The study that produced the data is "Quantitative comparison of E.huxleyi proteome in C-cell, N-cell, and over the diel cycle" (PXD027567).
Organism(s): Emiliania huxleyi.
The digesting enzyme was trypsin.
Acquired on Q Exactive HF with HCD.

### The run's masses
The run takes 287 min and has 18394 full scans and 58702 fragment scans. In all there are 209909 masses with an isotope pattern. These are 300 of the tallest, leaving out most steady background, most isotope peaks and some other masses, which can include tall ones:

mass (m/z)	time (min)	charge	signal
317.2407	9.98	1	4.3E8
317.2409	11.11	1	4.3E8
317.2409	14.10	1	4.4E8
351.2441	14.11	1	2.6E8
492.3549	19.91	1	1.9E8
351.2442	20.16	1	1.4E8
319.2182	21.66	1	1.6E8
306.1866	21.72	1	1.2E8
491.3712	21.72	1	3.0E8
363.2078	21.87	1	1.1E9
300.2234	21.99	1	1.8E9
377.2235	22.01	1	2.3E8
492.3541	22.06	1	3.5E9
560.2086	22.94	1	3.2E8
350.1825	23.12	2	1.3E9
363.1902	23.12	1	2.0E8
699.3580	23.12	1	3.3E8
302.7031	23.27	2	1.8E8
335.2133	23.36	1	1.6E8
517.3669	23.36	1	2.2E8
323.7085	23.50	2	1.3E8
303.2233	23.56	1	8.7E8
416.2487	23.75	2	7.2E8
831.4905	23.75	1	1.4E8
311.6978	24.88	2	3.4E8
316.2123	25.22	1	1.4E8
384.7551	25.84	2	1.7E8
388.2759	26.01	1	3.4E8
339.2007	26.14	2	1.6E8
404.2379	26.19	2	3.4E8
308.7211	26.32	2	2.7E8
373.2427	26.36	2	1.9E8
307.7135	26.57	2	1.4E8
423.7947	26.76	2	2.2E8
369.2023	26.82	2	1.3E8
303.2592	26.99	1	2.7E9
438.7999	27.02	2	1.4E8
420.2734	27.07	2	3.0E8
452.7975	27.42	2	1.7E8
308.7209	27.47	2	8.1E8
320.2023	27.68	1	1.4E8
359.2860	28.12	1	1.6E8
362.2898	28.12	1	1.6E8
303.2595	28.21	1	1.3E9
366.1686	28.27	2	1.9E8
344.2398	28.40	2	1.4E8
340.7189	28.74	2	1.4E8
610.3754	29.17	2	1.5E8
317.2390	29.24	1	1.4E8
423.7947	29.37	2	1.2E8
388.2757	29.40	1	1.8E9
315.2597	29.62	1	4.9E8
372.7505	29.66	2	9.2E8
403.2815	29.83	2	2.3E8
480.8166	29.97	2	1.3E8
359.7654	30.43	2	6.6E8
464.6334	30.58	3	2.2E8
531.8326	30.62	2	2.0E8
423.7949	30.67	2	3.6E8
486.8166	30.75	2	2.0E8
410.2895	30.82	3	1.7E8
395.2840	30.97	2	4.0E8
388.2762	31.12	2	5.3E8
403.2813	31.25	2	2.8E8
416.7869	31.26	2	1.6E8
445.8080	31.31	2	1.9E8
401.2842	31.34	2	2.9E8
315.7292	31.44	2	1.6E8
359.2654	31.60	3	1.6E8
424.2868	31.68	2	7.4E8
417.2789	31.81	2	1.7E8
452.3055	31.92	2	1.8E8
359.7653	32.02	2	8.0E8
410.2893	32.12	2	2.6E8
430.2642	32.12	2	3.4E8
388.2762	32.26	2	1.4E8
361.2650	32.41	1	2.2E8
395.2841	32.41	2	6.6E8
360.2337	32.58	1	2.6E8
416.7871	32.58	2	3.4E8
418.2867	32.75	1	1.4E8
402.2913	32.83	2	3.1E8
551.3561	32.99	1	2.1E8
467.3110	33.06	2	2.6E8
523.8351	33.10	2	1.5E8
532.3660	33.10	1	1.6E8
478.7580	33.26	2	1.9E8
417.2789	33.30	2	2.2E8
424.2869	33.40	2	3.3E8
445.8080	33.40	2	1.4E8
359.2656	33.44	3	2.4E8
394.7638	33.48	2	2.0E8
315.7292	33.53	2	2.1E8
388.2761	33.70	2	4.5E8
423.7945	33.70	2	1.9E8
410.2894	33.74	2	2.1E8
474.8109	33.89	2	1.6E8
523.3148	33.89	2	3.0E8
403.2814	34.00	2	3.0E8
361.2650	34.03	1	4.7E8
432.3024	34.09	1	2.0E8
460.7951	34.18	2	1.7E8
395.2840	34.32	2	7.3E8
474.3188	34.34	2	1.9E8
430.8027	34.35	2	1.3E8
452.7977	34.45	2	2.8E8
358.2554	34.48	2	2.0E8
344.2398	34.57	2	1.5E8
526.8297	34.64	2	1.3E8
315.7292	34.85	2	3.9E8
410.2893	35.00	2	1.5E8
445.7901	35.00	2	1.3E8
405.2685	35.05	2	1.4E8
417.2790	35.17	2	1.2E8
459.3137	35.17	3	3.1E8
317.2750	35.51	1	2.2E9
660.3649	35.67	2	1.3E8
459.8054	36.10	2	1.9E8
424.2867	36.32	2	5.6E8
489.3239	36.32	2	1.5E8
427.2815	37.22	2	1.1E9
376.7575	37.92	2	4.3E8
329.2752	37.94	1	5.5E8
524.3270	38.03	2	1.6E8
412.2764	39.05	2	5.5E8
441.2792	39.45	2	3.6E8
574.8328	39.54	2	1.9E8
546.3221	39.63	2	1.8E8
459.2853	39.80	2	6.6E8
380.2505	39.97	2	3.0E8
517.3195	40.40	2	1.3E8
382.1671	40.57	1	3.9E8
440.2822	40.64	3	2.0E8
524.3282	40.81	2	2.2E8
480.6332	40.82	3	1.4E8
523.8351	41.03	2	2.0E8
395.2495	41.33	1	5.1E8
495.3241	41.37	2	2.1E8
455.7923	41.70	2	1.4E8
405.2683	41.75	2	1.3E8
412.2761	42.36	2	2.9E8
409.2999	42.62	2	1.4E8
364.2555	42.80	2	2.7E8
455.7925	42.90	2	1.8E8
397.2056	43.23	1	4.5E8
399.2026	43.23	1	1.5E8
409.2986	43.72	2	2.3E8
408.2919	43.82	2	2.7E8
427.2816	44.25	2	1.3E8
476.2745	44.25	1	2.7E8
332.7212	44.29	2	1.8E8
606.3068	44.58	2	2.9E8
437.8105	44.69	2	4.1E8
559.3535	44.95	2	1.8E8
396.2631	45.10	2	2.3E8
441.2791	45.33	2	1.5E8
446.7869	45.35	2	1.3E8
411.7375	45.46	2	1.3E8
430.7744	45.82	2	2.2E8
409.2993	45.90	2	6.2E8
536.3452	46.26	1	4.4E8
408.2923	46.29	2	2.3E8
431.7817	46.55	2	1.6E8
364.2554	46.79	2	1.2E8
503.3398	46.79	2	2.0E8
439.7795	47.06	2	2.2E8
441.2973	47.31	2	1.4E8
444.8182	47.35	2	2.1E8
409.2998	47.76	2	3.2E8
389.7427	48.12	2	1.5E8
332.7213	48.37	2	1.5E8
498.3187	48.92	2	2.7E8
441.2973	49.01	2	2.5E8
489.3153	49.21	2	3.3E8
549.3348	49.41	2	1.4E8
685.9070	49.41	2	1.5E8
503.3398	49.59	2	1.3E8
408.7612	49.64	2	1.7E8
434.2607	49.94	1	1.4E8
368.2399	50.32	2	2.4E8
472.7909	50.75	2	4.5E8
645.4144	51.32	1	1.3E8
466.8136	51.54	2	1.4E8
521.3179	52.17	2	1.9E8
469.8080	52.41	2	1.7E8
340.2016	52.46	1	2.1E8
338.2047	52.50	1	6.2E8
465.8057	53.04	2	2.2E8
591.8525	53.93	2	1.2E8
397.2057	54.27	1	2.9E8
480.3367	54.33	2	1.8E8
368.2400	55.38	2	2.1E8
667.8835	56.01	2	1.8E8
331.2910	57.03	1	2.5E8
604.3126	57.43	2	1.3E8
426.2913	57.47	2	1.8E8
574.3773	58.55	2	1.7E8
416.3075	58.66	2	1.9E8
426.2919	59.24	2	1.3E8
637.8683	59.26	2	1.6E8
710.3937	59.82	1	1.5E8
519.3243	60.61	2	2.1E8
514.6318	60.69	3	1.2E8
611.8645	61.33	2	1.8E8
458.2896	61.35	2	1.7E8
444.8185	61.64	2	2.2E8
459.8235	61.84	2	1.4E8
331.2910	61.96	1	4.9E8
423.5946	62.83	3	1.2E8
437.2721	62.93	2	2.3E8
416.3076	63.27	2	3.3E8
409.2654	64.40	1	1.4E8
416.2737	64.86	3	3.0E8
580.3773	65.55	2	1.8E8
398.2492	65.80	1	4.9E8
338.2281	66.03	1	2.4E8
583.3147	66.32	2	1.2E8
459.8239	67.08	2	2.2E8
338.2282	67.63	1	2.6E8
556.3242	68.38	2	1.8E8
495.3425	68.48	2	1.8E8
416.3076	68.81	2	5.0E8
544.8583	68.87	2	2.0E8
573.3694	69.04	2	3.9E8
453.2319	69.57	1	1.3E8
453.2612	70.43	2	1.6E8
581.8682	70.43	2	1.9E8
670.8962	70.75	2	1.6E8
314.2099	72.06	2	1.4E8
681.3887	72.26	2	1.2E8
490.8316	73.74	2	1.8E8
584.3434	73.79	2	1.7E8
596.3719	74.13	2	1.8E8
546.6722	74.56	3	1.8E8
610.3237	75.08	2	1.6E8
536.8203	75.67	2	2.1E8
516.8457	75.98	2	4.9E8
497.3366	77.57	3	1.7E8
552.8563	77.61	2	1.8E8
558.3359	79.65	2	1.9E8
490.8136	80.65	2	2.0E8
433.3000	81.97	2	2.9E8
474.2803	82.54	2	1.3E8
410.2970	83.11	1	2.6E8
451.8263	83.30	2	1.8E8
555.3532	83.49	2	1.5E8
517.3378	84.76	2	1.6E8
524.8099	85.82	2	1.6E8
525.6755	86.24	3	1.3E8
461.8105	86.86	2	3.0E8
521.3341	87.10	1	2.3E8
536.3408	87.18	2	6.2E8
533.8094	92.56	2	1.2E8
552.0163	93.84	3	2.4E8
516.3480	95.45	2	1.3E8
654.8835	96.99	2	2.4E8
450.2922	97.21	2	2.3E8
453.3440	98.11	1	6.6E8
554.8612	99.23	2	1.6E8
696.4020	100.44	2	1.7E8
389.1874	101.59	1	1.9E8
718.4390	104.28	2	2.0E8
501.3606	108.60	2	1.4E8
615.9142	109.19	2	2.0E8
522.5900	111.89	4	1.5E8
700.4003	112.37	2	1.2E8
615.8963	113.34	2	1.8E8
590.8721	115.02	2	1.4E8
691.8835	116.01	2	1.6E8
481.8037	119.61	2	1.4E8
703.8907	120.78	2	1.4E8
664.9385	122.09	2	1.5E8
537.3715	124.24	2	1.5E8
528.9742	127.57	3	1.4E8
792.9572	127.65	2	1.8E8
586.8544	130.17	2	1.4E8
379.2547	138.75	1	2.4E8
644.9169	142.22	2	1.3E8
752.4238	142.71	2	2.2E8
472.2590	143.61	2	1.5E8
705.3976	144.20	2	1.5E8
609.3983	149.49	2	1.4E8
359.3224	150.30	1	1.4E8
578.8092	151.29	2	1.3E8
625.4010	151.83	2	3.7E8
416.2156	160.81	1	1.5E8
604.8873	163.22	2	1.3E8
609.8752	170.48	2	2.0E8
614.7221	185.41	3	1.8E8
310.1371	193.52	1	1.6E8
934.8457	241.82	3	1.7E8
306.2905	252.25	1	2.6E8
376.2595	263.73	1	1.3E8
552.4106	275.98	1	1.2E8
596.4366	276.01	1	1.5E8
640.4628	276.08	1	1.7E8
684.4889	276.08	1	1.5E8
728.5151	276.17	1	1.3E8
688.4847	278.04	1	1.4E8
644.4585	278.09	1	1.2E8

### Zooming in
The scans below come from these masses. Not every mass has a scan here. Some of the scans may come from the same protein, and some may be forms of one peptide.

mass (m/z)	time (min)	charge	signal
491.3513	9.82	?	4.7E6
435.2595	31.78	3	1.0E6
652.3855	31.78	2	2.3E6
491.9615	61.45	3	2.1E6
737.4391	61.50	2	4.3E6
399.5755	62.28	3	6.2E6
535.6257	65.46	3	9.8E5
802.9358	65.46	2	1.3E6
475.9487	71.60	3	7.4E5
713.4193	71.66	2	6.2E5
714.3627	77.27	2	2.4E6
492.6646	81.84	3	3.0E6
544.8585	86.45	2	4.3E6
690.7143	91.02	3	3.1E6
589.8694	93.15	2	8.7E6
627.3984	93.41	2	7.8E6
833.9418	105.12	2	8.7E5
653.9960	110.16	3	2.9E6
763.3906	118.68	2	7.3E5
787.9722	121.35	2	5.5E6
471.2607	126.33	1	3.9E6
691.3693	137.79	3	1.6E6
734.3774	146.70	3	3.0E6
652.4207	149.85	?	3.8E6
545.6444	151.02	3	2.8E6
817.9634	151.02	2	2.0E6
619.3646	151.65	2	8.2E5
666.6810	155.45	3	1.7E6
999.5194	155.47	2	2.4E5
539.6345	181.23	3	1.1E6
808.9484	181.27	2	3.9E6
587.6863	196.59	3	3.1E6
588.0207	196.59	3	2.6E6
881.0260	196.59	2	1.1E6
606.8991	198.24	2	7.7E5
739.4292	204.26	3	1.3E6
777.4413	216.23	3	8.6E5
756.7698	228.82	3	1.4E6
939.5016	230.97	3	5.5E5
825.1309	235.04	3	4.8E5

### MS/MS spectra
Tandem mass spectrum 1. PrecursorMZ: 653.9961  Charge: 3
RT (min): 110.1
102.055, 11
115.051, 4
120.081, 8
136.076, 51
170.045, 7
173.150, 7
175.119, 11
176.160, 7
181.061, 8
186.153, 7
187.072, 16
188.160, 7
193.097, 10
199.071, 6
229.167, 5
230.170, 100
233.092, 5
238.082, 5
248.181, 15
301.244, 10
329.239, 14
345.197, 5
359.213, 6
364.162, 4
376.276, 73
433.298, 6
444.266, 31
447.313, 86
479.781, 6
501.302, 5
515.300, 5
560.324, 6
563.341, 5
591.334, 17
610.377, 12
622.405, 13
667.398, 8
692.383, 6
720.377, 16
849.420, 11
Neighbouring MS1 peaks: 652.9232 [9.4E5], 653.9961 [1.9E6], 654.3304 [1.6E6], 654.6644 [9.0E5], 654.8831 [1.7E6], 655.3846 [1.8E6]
First choice: (tmt)-VDFEESGEGGGGYAK(tmt) (99%)
From: NAD(P) transhydrogenase, mitochondrial (EHUX00137_LOCUS26172, A0A7S3STK5)
Peak labels: y1 376.276, y2 447.313, y3 610.377, y4 667.398, b1 329.239, b2 444.266, b3 591.334, b4 720.377, b5 849.420, a1 301.244, a3 563.341, a4 692.383, int GG 115.051, int GE 187.072, imm. E 102.055, imm. F 120.081, imm. Y 136.076, intact tag 230.170

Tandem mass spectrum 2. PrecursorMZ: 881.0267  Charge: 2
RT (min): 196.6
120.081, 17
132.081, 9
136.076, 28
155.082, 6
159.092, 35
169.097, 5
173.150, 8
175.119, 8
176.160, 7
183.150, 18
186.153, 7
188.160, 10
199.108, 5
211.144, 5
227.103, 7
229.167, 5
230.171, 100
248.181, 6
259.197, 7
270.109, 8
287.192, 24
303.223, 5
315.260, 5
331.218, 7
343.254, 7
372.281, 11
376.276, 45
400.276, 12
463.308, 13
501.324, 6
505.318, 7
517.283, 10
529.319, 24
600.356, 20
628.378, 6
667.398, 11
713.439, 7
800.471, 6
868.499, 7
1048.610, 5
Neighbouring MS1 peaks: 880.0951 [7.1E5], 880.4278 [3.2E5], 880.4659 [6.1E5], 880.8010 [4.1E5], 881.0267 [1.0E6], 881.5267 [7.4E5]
First choice: (tmt)-GLEALSLETLEK(tmt) (99%)
From: SAM domain-containing protein (EMIHUDRAFT_451313, R1C5C2)
Peak labels: y1 376.276, y2 505.318, y7 1048.610, b1 287.192, b2 400.276, b3 529.319, b4 600.356, b5 713.439, b6 800.471, a1 259.197, a2 372.281, a3 501.324, intact tag 230.171

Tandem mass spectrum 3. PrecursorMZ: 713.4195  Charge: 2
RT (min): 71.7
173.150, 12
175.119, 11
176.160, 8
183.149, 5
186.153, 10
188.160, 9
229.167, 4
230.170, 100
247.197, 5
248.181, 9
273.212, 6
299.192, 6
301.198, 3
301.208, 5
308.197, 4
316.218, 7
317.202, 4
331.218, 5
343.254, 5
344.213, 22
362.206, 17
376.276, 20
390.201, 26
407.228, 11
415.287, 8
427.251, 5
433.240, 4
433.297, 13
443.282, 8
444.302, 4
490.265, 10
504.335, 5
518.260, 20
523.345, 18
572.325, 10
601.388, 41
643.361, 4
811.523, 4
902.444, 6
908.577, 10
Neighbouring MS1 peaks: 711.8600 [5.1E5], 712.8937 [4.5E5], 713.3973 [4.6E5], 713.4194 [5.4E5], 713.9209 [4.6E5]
First choice: (tmt)-C(cam)QPPIPAGK(tmt) (99%)
From: Uncharacterized protein (EMIHUDRAFT_457692, R1CP96)
Peak labels: y1 376.276, y2 433.297, y3 504.335, y4 601.388, y4++ 301.198, y6 811.523, y7 908.577, b1 390.201, b2 518.260, y2-H2O 415.287, a1 362.206, a2 490.265, int PPI 308.197, intact tag 230.170

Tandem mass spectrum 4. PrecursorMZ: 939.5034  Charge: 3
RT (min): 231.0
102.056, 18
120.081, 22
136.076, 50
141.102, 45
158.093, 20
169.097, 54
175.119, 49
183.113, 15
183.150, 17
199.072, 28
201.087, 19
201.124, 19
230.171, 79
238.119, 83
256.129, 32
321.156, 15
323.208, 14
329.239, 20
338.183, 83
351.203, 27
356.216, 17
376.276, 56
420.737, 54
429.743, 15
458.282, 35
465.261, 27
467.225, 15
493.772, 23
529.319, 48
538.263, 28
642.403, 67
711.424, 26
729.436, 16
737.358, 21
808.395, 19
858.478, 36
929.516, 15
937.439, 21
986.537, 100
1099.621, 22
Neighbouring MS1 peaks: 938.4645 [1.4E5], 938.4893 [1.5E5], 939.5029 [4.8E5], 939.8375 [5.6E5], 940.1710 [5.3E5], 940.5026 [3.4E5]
First choice: (tmt)-VEALSEAGLLPASLAEVEAAQAEYR (99%)
From: Nuclear pore protein (EHUX00137_LOCUS3476, A0A7S3VYU4)
Peak labels: y1 175.119, y2 338.183, y3 467.225, y4 538.263, y6 737.358, y7 808.395, y8 937.439, b1 329.239, b2 458.282, b3 529.319, b4 642.403, b5 729.436, b6 858.478, b7 929.516, b8 986.537, b9 1099.621, y1-NH3 158.093, y2-NH3 321.156, b5-H2O 711.424, int PA-CO 141.102, int PA 169.097, int LS-H2O 183.113, int EA 201.087, int LS 201.124, int PAS-H2O 238.119, int PAS 256.129, imm. E 102.056, imm. Y 136.076, intact tag 230.171

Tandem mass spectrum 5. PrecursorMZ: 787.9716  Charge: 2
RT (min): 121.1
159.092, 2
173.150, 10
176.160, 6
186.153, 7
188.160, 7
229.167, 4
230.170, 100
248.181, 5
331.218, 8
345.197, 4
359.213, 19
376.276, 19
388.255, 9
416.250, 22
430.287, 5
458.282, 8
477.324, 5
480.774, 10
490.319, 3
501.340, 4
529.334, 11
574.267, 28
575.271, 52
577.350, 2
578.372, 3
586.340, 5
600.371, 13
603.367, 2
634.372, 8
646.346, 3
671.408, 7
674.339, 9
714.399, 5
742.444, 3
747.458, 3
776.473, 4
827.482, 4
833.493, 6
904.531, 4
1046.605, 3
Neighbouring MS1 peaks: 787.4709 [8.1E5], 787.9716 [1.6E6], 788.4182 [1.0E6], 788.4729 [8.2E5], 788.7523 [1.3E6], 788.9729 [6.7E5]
First choice: (tmt)-WIAAAGPTTTK(tmt) (99%)
From: NAD(P) transhydrogenase, mitochondrial (EHUX00137_LOCUS26172, A0A7S3STK5)
Peak labels: y1 376.276, y2 477.324, y3 578.372, y5 776.473, y6 833.493, y7 904.531, y9 1046.605, b1 416.250, b2 529.334, b3 600.371, b4 671.408, b5 742.444, a1 388.255, a2 501.340, imm. W 159.092, intact tag 230.170

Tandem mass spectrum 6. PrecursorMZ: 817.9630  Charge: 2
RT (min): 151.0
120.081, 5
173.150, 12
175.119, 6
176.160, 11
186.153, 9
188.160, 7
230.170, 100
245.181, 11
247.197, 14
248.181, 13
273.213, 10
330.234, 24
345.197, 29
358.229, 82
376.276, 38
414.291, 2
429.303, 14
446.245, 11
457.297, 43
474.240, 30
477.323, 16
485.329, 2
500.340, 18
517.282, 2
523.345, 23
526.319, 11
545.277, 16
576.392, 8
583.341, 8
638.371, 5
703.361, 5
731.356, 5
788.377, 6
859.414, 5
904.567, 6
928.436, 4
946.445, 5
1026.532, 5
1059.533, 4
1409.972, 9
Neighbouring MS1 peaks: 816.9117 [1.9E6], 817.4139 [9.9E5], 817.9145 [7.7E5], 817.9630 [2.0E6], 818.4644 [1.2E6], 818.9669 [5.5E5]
First choice: (tmt)-DEAWGASLVTK(tmt) (99%)
From: NAD(P) transhydrogenase, mitochondrial (EHUX00137_LOCUS26172, A0A7S3STK5)
Peak labels: y1 376.276, y2 477.323, y3 576.392, y7 904.567, b1 345.197, b2 474.240, b3 545.277, b4 731.356, b5 788.377, b6 859.414, b7 946.445, b8 1059.533, b7-H2O 928.436, a2 446.245, a3 517.282, a4 703.361, intact tag 230.170

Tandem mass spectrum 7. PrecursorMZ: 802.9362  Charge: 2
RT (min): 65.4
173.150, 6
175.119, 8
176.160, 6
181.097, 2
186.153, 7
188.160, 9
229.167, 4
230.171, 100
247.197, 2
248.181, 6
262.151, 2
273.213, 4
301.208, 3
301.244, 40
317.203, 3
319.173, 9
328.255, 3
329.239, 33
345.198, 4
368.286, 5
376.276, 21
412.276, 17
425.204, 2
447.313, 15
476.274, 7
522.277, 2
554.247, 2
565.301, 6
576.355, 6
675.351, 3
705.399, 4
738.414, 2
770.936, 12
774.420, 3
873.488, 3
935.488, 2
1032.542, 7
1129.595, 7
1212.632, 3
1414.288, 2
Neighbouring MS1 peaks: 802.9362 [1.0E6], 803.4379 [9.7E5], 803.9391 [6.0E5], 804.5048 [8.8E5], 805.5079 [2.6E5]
First choice: (tmt)-VM(ox)PPTEEEAK(tmt) (99%)
From: NAD(P) transhydrogenase, mitochondrial (EHUX00137_LOCUS26172, A0A7S3STK5)
Peak labels: y1 376.276, y2 447.313, y3 576.355, y4 705.399, y6 935.488, y7 1032.542, y8 1129.595, y8++ 565.301, b1 329.239, b2 476.274, y9-CH4SO 1212.632, b2-CH4SO 412.276, a1 301.244, prec-CH4SO++ 770.936, int PPTE 425.204, int PPTEE 554.247, intact tag 230.171

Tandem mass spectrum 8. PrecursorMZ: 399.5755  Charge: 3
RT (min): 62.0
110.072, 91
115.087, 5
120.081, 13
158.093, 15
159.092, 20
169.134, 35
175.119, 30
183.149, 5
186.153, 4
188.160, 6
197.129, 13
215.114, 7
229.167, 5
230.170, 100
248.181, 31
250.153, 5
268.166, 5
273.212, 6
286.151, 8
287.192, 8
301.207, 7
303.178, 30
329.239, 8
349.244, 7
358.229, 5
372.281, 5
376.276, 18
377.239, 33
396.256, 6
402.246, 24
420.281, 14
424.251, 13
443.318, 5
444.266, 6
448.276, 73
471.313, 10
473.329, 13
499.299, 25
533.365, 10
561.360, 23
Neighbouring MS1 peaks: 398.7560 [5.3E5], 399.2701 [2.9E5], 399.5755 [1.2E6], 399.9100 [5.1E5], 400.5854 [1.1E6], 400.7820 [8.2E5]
First choice: (tmt)-FAIHPVAGR (99%)
From: NAD(P) transhydrogenase, mitochondrial (EHUX00137_LOCUS26172, A0A7S3STK5)
Peak labels: y1 175.119, y3 303.178, y4 402.246, y5 499.299, y5++ 250.153, b1 377.239, b2 448.276, b3 561.360, y1-NH3 158.093, y2-NH3 215.114, y3-NH3 286.151, a1 349.244, a2 420.281, a3 533.365, int PV-CO 169.134, int PV 197.129, int PVA 268.166, imm. H 110.072, imm. F 120.081, intact tag 230.170

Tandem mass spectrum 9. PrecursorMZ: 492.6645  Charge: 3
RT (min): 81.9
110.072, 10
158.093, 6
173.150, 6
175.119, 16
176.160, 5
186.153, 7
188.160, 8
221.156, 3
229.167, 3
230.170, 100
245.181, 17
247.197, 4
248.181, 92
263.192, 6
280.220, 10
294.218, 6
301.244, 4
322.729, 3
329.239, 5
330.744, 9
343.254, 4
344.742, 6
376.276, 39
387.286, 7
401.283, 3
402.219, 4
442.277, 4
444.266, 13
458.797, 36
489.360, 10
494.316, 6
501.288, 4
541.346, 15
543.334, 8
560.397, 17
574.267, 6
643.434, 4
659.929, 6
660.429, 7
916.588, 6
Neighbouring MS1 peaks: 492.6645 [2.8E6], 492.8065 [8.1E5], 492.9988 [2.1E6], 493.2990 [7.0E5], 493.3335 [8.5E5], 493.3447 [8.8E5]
First choice: (tmt)-K(tmt)TLDAIK(tmt) (99%)
From: NAD(P) transhydrogenase, mitochondrial (EHUX00137_LOCUS26172, A0A7S3STK5)
Peak labels: y1 376.276, y2 489.360, y2++ 245.181, y3 560.397, b1++ 294.218, b2++ 344.742, b3++ 401.283, b4 916.588, b4++ 458.797, b5++ 494.316, intact tag 230.170

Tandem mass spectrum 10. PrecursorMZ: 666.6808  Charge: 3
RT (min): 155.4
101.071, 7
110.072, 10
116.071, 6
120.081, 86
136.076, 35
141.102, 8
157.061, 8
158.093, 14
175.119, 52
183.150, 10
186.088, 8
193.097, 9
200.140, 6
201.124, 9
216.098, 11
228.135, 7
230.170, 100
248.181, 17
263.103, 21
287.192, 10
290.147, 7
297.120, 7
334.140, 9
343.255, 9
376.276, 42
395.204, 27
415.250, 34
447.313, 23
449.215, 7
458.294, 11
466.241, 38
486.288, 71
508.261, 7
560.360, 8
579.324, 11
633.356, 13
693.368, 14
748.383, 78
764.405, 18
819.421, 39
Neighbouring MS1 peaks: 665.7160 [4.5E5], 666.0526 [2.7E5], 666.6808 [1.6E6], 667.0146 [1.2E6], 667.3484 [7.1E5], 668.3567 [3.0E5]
First choice: (tmt)-GQAFDALSSQANIAGYR (99%)
From: NAD(P) transhydrogenase, mitochondrial (EHUX00137_LOCUS26172, A0A7S3STK5)
Peak labels: y1 175.119, y3 395.204, y4 466.241, y5 579.324, y6 693.368, y7 764.405, b1 287.192, b2 415.250, b3 486.288, b4 633.356, b5 748.383, b6 819.421, y1-NH3 158.093, y4-NH3 449.215, a3 458.294, int AN 186.088, int NI-CO 200.140, int LS 201.124, int SQ 216.098, int NI 228.135, int FD 263.103, int AFD 334.140, imm. Q 101.071, imm. F 120.081, imm. Y 136.076, intact tag 230.170

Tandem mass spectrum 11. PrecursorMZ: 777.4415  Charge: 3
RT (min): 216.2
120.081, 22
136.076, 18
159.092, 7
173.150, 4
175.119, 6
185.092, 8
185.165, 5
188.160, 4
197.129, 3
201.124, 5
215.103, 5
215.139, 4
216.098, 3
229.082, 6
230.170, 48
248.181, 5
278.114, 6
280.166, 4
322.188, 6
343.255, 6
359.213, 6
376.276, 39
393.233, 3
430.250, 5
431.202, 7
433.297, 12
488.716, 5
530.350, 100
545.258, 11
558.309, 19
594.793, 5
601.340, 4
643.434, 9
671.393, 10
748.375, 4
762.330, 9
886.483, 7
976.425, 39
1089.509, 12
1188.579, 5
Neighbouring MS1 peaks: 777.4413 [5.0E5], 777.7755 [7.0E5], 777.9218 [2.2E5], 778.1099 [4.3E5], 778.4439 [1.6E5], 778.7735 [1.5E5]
First choice: (tmt)-QC(cam)EDVDIVITTALIPGK(tmt) (99%)
From: NAD(P) transhydrogenase, mitochondrial (EHUX00137_LOCUS26172, A0A7S3STK5)
Peak labels: y1 376.276, y2 433.297, y3 530.350, y4 643.434, b4 762.330, b6 976.425, b7 1089.509, b8 1188.579, int IT-H2O 197.129, int DV 215.103, int IT 215.139, intact tag 230.170

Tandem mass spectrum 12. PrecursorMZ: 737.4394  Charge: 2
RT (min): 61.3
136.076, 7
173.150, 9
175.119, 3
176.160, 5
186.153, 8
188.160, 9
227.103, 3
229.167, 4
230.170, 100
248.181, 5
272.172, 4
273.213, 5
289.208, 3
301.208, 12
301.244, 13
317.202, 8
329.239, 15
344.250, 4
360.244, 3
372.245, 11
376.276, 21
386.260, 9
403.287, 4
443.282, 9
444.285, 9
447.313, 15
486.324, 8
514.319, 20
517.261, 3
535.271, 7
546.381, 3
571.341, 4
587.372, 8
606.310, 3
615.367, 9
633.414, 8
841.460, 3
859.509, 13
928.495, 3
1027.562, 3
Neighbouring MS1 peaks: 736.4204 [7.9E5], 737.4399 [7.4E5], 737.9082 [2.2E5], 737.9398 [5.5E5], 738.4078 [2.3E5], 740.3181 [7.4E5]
First choice: (tmt)-VGQTPESVAK(tmt) (99%)
From: NAD(P) transhydrogenase, mitochondrial (EHUX00137_LOCUS26172, A0A7S3STK5)
Peak labels: y1 376.276, y2 447.313, y3 546.381, y4 633.414, y6 859.509, b1 329.239, b2 386.260, b3 514.319, b4 615.367, b6 841.460, b7 928.495, b8 1027.562, a1 301.244, a3 486.324, a4 587.372, intact tag 230.170

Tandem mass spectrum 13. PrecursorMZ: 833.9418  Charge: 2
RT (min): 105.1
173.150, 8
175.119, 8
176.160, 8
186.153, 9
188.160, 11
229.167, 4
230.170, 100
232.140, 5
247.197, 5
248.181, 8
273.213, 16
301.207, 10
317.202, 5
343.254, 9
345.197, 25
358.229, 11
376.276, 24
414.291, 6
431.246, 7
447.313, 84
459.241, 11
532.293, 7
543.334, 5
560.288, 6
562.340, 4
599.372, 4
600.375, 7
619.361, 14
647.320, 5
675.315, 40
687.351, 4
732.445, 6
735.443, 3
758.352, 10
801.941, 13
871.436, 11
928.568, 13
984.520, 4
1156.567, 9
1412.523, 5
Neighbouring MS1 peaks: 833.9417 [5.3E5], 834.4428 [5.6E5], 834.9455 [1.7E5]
First choice: (tmt)-DNTDM(ox)LLGDAK(tmt) (99%)
From: NAD(P) transhydrogenase, mitochondrial (EHUX00137_LOCUS26172, A0A7S3STK5)
Peak labels: y1 376.276, y2 447.313, y3 562.340, y4 619.361, y5 732.445, b1 345.197, b2 459.241, b3 560.288, b4 675.315, y7-CH4SO 928.568, b5-CH4SO 758.352, b6-CH4SO 871.436, b7-CH4SO 984.520, b9-CH4SO 1156.567, a1 317.202, a2 431.246, a3 532.293, a4 647.320, prec-CH4SO++ 801.941, intact tag 230.170

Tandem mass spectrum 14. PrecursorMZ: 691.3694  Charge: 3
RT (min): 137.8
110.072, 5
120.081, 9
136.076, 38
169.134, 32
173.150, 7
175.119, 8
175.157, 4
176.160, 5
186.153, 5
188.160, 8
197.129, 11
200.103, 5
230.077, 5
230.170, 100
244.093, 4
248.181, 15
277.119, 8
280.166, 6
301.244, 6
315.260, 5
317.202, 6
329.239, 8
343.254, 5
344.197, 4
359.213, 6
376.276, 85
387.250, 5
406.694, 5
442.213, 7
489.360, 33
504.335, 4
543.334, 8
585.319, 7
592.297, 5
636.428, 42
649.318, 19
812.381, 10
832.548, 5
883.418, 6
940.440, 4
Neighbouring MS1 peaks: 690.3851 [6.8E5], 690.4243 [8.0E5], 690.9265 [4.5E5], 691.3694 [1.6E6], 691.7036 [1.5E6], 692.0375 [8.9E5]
First choice: (tmt)-SM(ox)GAGYAGADNPVFIK(tmt) (99%)
From: NAD(P) transhydrogenase, mitochondrial (EHUX00137_LOCUS26172, A0A7S3STK5)
Peak labels: y1 376.276, y2 489.360, y3 636.428, y5 832.548, b1 317.202, b4 592.297, b5 649.318, b6 812.381, b7 883.418, b8 940.440, b5-CH4SO 585.319, int PV-CO 169.134, int PV 197.129, int AGA 200.103, int DN 230.077, int GAD 244.093, int PVF 344.197, imm. F 120.081, imm. Y 136.076, intact tag 230.170

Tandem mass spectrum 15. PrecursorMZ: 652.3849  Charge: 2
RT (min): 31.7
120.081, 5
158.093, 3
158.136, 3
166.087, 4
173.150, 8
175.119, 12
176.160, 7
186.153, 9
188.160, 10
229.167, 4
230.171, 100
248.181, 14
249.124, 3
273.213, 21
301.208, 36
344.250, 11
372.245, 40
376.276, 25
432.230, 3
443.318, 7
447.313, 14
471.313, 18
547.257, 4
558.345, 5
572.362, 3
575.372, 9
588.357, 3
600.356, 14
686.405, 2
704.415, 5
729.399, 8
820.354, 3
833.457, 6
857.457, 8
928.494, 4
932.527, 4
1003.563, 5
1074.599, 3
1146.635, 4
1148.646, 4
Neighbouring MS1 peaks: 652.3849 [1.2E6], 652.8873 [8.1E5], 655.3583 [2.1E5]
First choice: (tmt)-AAVEEQAK(tmt) (99%)
From: NAD(P) transhydrogenase, mitochondrial (EHUX00137_LOCUS26172, A0A7S3STK5)
Peak labels: y1 376.276, y2 447.313, y3 575.372, y4 704.415, y5 833.457, y6 932.527, y7 1003.563, b1 301.208, b2 372.245, b3 471.313, b4 600.356, b5 729.399, b6 857.457, b7 928.494, y3-NH3 558.345, y4-H2O 686.405, a1 273.213, a2 344.250, a3 443.318, a4 572.362, intact tag 230.171

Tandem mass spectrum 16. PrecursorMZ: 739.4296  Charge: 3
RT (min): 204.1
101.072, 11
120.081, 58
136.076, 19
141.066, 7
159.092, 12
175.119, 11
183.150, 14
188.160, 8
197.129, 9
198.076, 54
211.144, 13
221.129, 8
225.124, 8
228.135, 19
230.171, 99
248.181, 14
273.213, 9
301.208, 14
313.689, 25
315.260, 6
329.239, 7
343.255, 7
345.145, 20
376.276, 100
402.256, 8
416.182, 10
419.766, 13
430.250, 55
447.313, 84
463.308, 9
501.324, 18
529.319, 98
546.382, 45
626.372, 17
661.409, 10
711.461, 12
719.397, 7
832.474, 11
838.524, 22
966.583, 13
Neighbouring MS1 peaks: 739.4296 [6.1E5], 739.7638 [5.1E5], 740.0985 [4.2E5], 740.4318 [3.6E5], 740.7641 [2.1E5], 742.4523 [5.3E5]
First choice: (tmt)-AEVPLVQLGTFGNDVAK(tmt) (99%)
From: Armadillo repeat-containing domain-containing protein (EHUX00137_LOCUS11436, A0A7S3W6I0)
Peak labels: y1 376.276, y2 447.313, y3 546.382, y4 661.409, y6 832.474, b1 301.208, b2 430.250, b3 529.319, b4 626.372, b6 838.524, b7 966.583, a1 273.213, a2 402.256, a3 501.324, int PL-CO 183.150, int VP 197.129, int PL 211.144, int VQ 228.135, imm. Q 101.072, imm. F 120.081, intact tag 230.171

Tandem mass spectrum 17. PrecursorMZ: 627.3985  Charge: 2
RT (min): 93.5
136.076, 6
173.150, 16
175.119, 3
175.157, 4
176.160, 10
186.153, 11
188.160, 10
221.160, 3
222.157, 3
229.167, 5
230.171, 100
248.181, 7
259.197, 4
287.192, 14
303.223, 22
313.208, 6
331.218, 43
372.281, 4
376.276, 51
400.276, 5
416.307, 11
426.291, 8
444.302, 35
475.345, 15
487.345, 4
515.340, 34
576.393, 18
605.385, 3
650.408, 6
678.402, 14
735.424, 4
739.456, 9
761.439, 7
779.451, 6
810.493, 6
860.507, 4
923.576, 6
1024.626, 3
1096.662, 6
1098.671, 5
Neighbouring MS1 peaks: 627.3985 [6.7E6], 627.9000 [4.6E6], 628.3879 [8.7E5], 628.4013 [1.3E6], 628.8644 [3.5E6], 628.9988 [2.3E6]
First choice: (tmt)-TLAYTVK(tmt) (99%)
From: SAM domain-containing protein (EMIHUDRAFT_451313, R1C5C2)
Peak labels: y1 376.276, y2 475.345, y3 576.393, y4 739.456, y5 810.493, y6 923.576, b1 331.218, b2 444.302, b3 515.340, b4 678.402, b5 779.451, b2-H2O 426.291, b5-H2O 761.439, b6-H2O 860.507, a1 303.223, a2 416.307, a3 487.345, a4 650.408, imm. Y 136.076, intact tag 230.171

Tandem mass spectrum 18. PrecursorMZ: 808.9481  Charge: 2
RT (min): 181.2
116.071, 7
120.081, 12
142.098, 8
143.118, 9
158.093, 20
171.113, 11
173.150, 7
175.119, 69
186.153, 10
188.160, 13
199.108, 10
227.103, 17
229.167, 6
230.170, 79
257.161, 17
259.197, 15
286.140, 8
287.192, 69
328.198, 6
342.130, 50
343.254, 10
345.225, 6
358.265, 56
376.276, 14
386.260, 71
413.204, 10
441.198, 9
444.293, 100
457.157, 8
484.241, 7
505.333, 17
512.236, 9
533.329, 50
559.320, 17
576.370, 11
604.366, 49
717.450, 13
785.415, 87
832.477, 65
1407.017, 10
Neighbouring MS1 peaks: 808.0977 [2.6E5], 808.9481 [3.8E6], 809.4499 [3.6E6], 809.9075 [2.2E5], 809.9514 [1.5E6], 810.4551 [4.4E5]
First choice: (tmt)-GVFALDPEDVAVR (99%)
From: NAD(P) transhydrogenase, mitochondrial (EHUX00137_LOCUS26172, A0A7S3STK5)
Peak labels: y1 175.119, y3 345.225, y4 444.293, y5 559.320, y7 785.415, b1 287.192, b2 386.260, b3 533.329, b4 604.366, b5 717.450, b6 832.477, y1-NH3 158.093, y2-NH3 257.161, y3-NH3 328.198, a1 259.197, a2 358.265, a3 505.333, a4 576.370, int VA-CO 143.118, int VA 171.113, int PE-CO 199.108, int PE 227.103, int DVA 286.140, int DPE 342.130, int PEDV 441.198, int DPED 457.157, int PEDVA 512.236, imm. F 120.081, intact tag 230.170

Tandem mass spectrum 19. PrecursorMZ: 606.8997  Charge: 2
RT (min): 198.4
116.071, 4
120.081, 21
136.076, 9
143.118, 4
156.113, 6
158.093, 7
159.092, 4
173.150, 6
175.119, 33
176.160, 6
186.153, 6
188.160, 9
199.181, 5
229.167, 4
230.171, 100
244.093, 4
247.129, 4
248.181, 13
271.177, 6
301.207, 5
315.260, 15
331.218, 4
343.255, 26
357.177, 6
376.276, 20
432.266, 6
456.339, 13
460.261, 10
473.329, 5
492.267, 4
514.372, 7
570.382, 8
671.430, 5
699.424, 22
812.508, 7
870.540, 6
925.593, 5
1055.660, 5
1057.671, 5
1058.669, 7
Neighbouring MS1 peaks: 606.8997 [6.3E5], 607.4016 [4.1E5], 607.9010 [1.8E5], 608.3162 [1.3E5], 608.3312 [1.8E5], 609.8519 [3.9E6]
First choice: (tmt)-LLNEILLR (95%)
From: Uncharacterized protein (EMIHUDRAFT_457692, R1CP96)
Peak labels: y1 175.119, y4 514.372, y7 870.540, b1 343.255, b2 456.339, b3 570.382, b4 699.424, b5 812.508, b6 925.593, y1-NH3 158.093, y2-NH3 271.177, a1 315.260, a4 671.430, int LNE 357.177, intact tag 230.171

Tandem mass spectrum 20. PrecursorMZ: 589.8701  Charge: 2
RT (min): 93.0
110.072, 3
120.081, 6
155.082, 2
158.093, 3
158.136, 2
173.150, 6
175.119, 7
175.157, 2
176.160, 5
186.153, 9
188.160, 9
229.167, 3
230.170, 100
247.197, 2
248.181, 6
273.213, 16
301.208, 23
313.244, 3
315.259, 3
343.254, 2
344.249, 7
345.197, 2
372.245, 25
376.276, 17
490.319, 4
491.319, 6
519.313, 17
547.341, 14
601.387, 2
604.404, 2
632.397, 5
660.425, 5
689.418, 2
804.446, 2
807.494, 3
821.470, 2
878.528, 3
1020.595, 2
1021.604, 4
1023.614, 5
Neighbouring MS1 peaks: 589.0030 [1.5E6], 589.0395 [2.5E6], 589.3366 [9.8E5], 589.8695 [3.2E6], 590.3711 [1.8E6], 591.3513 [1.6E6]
First choice: (tmt)-AAFLGNK(tmt) (99%)
From: SAM domain-containing protein (EMIHUDRAFT_451313, R1C5C2)
Peak labels: y1 376.276, y2 490.319, y3 547.341, y4 660.425, y5 807.494, y6 878.528, b1 301.208, b2 372.245, b3 519.313, b4 632.397, b5 689.418, a1 273.213, a2 344.249, a3 491.319, a4 604.404, imm. F 120.081, intact tag 230.170

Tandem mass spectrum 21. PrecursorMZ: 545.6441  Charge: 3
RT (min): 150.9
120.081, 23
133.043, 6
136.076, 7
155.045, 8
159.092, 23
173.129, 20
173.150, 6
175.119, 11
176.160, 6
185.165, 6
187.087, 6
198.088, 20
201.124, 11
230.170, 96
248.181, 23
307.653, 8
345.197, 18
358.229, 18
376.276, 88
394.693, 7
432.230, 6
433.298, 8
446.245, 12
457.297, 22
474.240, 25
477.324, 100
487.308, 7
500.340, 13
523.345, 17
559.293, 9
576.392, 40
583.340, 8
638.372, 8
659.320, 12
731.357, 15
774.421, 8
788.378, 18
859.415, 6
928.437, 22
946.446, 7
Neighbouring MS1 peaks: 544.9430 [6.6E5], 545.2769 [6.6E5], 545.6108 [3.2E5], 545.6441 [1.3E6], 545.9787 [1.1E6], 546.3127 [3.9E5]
The same neutral mass as scan 6, in a different charge state and at about the same time. The peaks in common include that scan's b2, b4, b5, b6, b7, y1, y2 and y3.
First choice: (tmt)-DEAWGASLVTK(tmt) (99%)
From: NAD(P) transhydrogenase, mitochondrial (EHUX00137_LOCUS26172, A0A7S3STK5)
Peak labels: y1 376.276, y2 477.324, y3 576.392, b1 345.197, b2 474.240, b4 731.357, b5 788.378, b6 859.415, b7 946.446, b7-H2O 928.437, a2 446.245, int SL-CO 173.129, int SL 201.124, imm. W 159.092, intact tag 230.170

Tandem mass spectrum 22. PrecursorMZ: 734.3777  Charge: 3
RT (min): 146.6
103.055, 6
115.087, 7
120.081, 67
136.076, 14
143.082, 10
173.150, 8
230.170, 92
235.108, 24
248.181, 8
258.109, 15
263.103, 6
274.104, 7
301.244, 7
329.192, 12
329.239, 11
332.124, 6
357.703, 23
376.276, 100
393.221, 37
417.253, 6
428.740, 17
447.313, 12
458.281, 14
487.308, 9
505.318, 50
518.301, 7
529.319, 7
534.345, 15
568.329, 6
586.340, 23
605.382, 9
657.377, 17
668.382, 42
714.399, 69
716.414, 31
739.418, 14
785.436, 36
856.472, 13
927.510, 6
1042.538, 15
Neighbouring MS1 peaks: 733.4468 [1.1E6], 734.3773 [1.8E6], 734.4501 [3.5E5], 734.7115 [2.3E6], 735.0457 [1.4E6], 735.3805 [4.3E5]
First choice: (tmt)-VEAGAGAAADFSDAAYEK(tmt) (99%)
From: NAD(P) transhydrogenase, mitochondrial (EHUX00137_LOCUS26172, A0A7S3STK5)
Peak labels: y1 376.276, y2 505.318, y3 668.382, y4 739.418, b1 329.239, b2 458.281, b3 529.319, b4 586.340, b5 657.377, b6 714.399, b7 785.436, b8 856.472, b9 927.510, b10 1042.538, y2-H2O 487.308, b4-H2O 568.329, a1 301.244, int AA-CO 115.087, int AA 143.082, int FS 235.108, int EAG 258.109, int DF 263.103, int SDA 274.104, imm. F 120.081, imm. Y 136.076, intact tag 230.170

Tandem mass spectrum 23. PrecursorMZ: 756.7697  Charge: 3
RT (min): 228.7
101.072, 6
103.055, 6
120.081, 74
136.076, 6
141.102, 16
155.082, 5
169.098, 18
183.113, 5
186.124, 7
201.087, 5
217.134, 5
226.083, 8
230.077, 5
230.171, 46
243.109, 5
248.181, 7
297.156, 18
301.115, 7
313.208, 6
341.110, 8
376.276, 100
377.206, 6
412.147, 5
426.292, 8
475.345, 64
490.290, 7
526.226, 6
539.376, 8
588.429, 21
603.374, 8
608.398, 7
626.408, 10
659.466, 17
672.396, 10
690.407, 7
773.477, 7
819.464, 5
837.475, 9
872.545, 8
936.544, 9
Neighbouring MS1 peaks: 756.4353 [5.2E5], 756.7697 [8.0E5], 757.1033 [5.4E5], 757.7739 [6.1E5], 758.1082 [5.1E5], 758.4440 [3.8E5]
First choice: (tmt)-M(ox)LLSFVFPAQNDALVK(tmt) selected as M+1 (99%)
From: NAD(P) transhydrogenase, mitochondrial (EHUX00137_LOCUS26172, A0A7S3STK5)
Peak labels: y1 376.276, y2 475.345, y3 588.429, y4 659.466, b1 377.206, b2 490.290, b3 603.374, b4 690.407, b5 837.475, b6 936.544, b2-CH4SO 426.292, b3-CH4SO 539.376, b4-CH4SO 626.408, b4-H2O 672.396, b5-CH4SO 773.477, b5-H2O 819.464, b6-CH4SO 872.545, int PA-CO 141.102, int PA 169.098, int ND 230.077, int QN 243.109, int PAQ 297.156, int NDA 301.115, int PAQND 526.226, imm. Q 101.072, imm. F 120.081, intact tag 230.171

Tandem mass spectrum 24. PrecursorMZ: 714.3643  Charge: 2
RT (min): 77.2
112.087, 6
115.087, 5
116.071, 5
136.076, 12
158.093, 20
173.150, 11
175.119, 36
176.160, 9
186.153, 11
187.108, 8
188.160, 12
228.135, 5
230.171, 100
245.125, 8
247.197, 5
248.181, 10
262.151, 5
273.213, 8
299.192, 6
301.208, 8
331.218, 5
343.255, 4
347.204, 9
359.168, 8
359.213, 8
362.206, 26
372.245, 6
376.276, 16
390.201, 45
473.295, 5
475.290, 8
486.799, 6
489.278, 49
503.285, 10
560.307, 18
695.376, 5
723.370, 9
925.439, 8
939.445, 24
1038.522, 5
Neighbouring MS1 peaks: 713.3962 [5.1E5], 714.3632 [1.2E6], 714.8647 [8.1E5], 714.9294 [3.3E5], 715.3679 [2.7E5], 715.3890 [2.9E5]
First choice: (tmt)-C(cam)IGYTDLNSR (99%)
From: NAD(P) transhydrogenase, mitochondrial (EHUX00137_LOCUS26172, A0A7S3STK5)
Peak labels: y1 175.119, y2 262.151, y4 489.278, y8 925.439, y9 1038.522, b1 390.201, b2 503.285, b3 560.307, b4 723.370, b6 939.445, y1-NH3 158.093, y2-NH3 245.125, y3-NH3 359.168, a1 362.206, a2 475.290, a4 695.376, int LN 228.135, imm. R-NH3 112.087, imm. Y 136.076, intact tag 230.171

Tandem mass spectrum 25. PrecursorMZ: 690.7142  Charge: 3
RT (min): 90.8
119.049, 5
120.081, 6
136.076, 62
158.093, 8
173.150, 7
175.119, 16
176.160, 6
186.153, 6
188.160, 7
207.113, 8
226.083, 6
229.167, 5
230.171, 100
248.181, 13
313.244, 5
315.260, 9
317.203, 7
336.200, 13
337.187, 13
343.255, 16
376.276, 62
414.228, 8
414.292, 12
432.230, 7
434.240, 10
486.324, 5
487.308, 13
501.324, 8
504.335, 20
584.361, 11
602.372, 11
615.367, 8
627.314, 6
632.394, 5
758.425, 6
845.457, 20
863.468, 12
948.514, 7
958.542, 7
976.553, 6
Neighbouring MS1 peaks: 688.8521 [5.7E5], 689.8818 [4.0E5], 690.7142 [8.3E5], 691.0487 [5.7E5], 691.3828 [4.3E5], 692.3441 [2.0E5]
First choice: (tmt)-LASTSSSLYANNQQK(tmt) (99%)
From: NAD(P) transhydrogenase, mitochondrial (EHUX00137_LOCUS26172, A0A7S3STK5)
Peak labels: y1 376.276, y2 504.335, y3 632.394, b1 343.255, b2 414.292, b3 501.324, b4 602.372, b7 863.468, b8 976.553, y2-H2O 486.324, y2-NH3 487.308, y3-NH3 615.367, b4-H2O 584.361, b6-H2O 758.425, b7-H2O 845.457, b8-H2O 958.542, a1 315.260, imm. Y 136.076, intact tag 230.171

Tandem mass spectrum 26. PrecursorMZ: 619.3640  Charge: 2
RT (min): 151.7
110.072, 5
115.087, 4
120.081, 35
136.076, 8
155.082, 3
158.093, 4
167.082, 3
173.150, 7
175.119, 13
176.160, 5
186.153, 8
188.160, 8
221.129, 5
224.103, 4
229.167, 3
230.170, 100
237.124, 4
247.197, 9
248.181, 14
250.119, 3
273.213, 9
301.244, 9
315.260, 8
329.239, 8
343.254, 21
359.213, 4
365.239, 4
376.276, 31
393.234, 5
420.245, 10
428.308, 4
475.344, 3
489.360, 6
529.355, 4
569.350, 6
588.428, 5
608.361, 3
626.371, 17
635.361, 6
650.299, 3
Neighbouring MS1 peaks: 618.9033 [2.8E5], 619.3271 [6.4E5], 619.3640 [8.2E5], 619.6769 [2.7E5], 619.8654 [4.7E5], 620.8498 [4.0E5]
First choice: unassigned

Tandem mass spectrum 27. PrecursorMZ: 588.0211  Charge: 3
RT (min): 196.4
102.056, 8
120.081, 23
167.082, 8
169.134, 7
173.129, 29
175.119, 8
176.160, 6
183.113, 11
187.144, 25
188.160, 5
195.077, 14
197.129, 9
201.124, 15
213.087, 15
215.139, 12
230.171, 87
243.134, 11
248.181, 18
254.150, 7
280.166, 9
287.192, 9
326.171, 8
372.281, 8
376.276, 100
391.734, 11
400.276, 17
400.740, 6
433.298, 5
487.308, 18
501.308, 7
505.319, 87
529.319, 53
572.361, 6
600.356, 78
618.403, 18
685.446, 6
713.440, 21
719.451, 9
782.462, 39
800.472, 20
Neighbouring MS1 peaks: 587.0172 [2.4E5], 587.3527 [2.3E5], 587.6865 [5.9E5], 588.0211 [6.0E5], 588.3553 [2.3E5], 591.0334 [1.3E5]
First choice: (tmt)-GLEALSLETLEK(tmt) selected as M+1 (99%)
From: SAM domain-containing protein (EMIHUDRAFT_451313, R1C5C2)
Peak labels: y1 376.276, y2 505.319, y3 618.403, y4 719.451, b1 287.192, b2 400.276, b3 529.319, b4 600.356, b5 713.440, b6 800.472, y2-H2O 487.308, b6-H2O 782.462, a2 372.281, a4 572.361, a5 685.446, int LS-CO 173.129, int LS-H2O 183.113, int TL-CO 187.144, int TL-H2O 197.129, int LS 201.124, int TL 215.139, int LE 243.134, imm. E 102.056, intact tag 230.171

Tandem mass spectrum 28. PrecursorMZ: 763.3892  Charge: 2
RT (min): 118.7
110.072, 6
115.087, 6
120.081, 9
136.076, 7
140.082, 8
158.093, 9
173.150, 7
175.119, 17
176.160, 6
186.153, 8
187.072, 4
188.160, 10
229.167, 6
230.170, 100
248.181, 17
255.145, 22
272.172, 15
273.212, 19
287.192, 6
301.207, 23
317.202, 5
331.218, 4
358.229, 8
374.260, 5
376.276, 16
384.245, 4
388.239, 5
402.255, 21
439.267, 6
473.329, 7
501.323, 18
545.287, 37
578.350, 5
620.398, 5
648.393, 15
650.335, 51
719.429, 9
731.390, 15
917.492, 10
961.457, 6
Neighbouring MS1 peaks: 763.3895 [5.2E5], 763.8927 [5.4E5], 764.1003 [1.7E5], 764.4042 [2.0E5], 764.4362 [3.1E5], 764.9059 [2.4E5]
First choice: (tmt)-ATVFAM(ox)DC(cam)IPR (99%)
From: NAD(P) transhydrogenase, mitochondrial (EHUX00137_LOCUS26172, A0A7S3STK5)
Peak labels: y1 175.119, y2 272.172, y4 545.287, b1 301.207, b2 402.255, b3 501.323, b4 648.393, b5 719.429, y1-NH3 158.093, y2-NH3 255.145, y8-CH4SO 961.457, b2-H2O 384.245, b7-CH4SO 917.492, a1 273.212, a2 374.260, a3 473.329, a4 620.398, prec-CH4SO++ 731.390, imm. F 120.081, intact tag 230.170

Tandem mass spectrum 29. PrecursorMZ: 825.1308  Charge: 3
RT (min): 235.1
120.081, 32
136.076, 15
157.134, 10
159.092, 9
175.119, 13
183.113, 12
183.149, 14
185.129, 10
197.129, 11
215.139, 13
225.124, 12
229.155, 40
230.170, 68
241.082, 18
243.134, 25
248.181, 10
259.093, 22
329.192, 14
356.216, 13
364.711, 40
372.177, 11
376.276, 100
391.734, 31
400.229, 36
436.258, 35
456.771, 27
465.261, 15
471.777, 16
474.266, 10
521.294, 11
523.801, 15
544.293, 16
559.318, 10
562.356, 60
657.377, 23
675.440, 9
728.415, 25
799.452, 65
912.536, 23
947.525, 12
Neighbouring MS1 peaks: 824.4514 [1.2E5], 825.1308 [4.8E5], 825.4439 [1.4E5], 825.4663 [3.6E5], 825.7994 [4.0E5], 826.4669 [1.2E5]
First choice: (tmt)-EANLAALEELSAAGAASLWK(tmt) (90%)
From: Uncharacterized protein (EMIHUDRAFT_457692, R1CP96)
Peak labels: y1 376.276, y2 562.356, y3 675.440, b3 544.293, b4 657.377, b5 728.415, b6 799.452, b7 912.536, int LEE 372.177, imm. W 159.092, intact tag 230.170

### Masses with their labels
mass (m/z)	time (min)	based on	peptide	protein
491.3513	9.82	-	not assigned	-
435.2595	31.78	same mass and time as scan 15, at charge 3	(tmt)-AAVEEQAK(tmt)	NAD(P) transhydrogenase, mitochondrial (A0A7S3STK5)
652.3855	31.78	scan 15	(tmt)-AAVEEQAK(tmt)	NAD(P) transhydrogenase, mitochondrial (A0A7S3STK5)
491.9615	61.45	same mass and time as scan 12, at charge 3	(tmt)-VGQTPESVAK(tmt)	NAD(P) transhydrogenase, mitochondrial (A0A7S3STK5)
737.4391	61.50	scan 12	(tmt)-VGQTPESVAK(tmt)	NAD(P) transhydrogenase, mitochondrial (A0A7S3STK5)
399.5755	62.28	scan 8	(tmt)-FAIHPVAGR	NAD(P) transhydrogenase, mitochondrial (A0A7S3STK5)
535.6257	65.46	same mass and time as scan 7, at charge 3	(tmt)-VM(ox)PPTEEEAK(tmt)	NAD(P) transhydrogenase, mitochondrial (A0A7S3STK5)
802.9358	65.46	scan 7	(tmt)-VM(ox)PPTEEEAK(tmt)	NAD(P) transhydrogenase, mitochondrial (A0A7S3STK5)
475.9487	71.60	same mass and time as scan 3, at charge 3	(tmt)-C(cam)QPPIPAGK(tmt)	Uncharacterized protein (R1CP96)
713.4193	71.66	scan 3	(tmt)-C(cam)QPPIPAGK(tmt)	Uncharacterized protein (R1CP96)
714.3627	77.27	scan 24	(tmt)-C(cam)IGYTDLNSR	NAD(P) transhydrogenase, mitochondrial (A0A7S3STK5)
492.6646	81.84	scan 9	(tmt)-K(tmt)TLDAIK(tmt)	NAD(P) transhydrogenase, mitochondrial (A0A7S3STK5)
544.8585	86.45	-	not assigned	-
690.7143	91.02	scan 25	(tmt)-LASTSSSLYANNQQK(tmt)	NAD(P) transhydrogenase, mitochondrial (A0A7S3STK5)
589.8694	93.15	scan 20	(tmt)-AAFLGNK(tmt)	SAM domain-containing protein (R1C5C2)
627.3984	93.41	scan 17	(tmt)-TLAYTVK(tmt)	SAM domain-containing protein (R1C5C2)
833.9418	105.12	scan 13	(tmt)-DNTDM(ox)LLGDAK(tmt)	NAD(P) transhydrogenase, mitochondrial (A0A7S3STK5)
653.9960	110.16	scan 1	(tmt)-VDFEESGEGGGGYAK(tmt)	NAD(P) transhydrogenase, mitochondrial (A0A7S3STK5)
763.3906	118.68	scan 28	(tmt)-ATVFAM(ox)DC(cam)IPR	NAD(P) transhydrogenase, mitochondrial (A0A7S3STK5)
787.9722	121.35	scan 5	(tmt)-WIAAAGPTTTK(tmt)	NAD(P) transhydrogenase, mitochondrial (A0A7S3STK5)
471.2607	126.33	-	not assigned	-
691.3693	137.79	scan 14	(tmt)-SM(ox)GAGYAGADNPVFIK(tmt)	NAD(P) transhydrogenase, mitochondrial (A0A7S3STK5)
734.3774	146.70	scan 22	(tmt)-VEAGAGAAADFSDAAYEK(tmt)	NAD(P) transhydrogenase, mitochondrial (A0A7S3STK5)
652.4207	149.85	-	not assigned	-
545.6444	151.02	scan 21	(tmt)-DEAWGASLVTK(tmt)	NAD(P) transhydrogenase, mitochondrial (A0A7S3STK5)
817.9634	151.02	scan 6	(tmt)-DEAWGASLVTK(tmt)	NAD(P) transhydrogenase, mitochondrial (A0A7S3STK5)
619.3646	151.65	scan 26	not assigned	-
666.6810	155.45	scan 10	(tmt)-GQAFDALSSQANIAGYR	NAD(P) transhydrogenase, mitochondrial (A0A7S3STK5)
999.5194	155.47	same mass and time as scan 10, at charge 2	(tmt)-GQAFDALSSQANIAGYR	NAD(P) transhydrogenase, mitochondrial (A0A7S3STK5)
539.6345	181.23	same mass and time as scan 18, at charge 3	(tmt)-GVFALDPEDVAVR	NAD(P) transhydrogenase, mitochondrial (A0A7S3STK5)
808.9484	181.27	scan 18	(tmt)-GVFALDPEDVAVR	NAD(P) transhydrogenase, mitochondrial (A0A7S3STK5)
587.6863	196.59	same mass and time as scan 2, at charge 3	(tmt)-GLEALSLETLEK(tmt)	SAM domain-containing protein (R1C5C2)
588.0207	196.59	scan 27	(tmt)-GLEALSLETLEK(tmt) selected as M+1	SAM domain-containing protein (R1C5C2)
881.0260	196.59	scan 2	(tmt)-GLEALSLETLEK(tmt)	SAM domain-containing protein (R1C5C2)
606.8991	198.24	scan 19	(tmt)-LLNEILLR	Uncharacterized protein (R1CP96)
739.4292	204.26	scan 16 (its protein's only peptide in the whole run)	(tmt)-AEVPLVQLGTFGNDVAK(tmt)	Armadillo repeat-containing domain-containing protein (A0A7S3W6I0) (rests on one peptide)
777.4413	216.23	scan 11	(tmt)-QC(cam)EDVDIVITTALIPGK(tmt)	NAD(P) transhydrogenase, mitochondrial (A0A7S3STK5)
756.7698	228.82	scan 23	(tmt)-M(ox)LLSFVFPAQNDALVK(tmt) selected as M+1	NAD(P) transhydrogenase, mitochondrial (A0A7S3STK5)
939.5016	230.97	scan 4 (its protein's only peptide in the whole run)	(tmt)-VEALSEAGLLPASLAEVEAAQAEYR	Nuclear pore protein (A0A7S3VYU4) (rests on one peptide)
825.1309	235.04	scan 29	(tmt)-EANLAALEELSAAGAASLWK(tmt)	Uncharacterized protein (R1CP96)

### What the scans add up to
- Scans 1, 5, 6, 7, 8, 9, 10, 11, 12, 13, 14, 15, 18, 21, 22, 23, 24, 25 and 28: 18 peptides of NAD(P) transhydrogenase, mitochondrial (EHUX00137_LOCUS26172, A0A7S3STK5). These scans cover residues 52-61, 71-88, 97-117, 123-138, 145-155, 160-176, 234-241, 250-264, 281-297, 345-380, 383-395, 927-935 and 1011-1044 of its 1049 residues.
- Scans 2, 17, 20 and 27: 3 peptides of SAM domain-containing protein (EMIHUDRAFT_451313, R1C5C2). These scans cover residues 89-95, 100-111 and 123-129 of its 226 residues.
- Scans 3, 19 and 29: 3 peptides of Uncharacterized protein (EMIHUDRAFT_457692, R1CP96). These scans cover residues 57-76 and 243-259 of its 376 residues.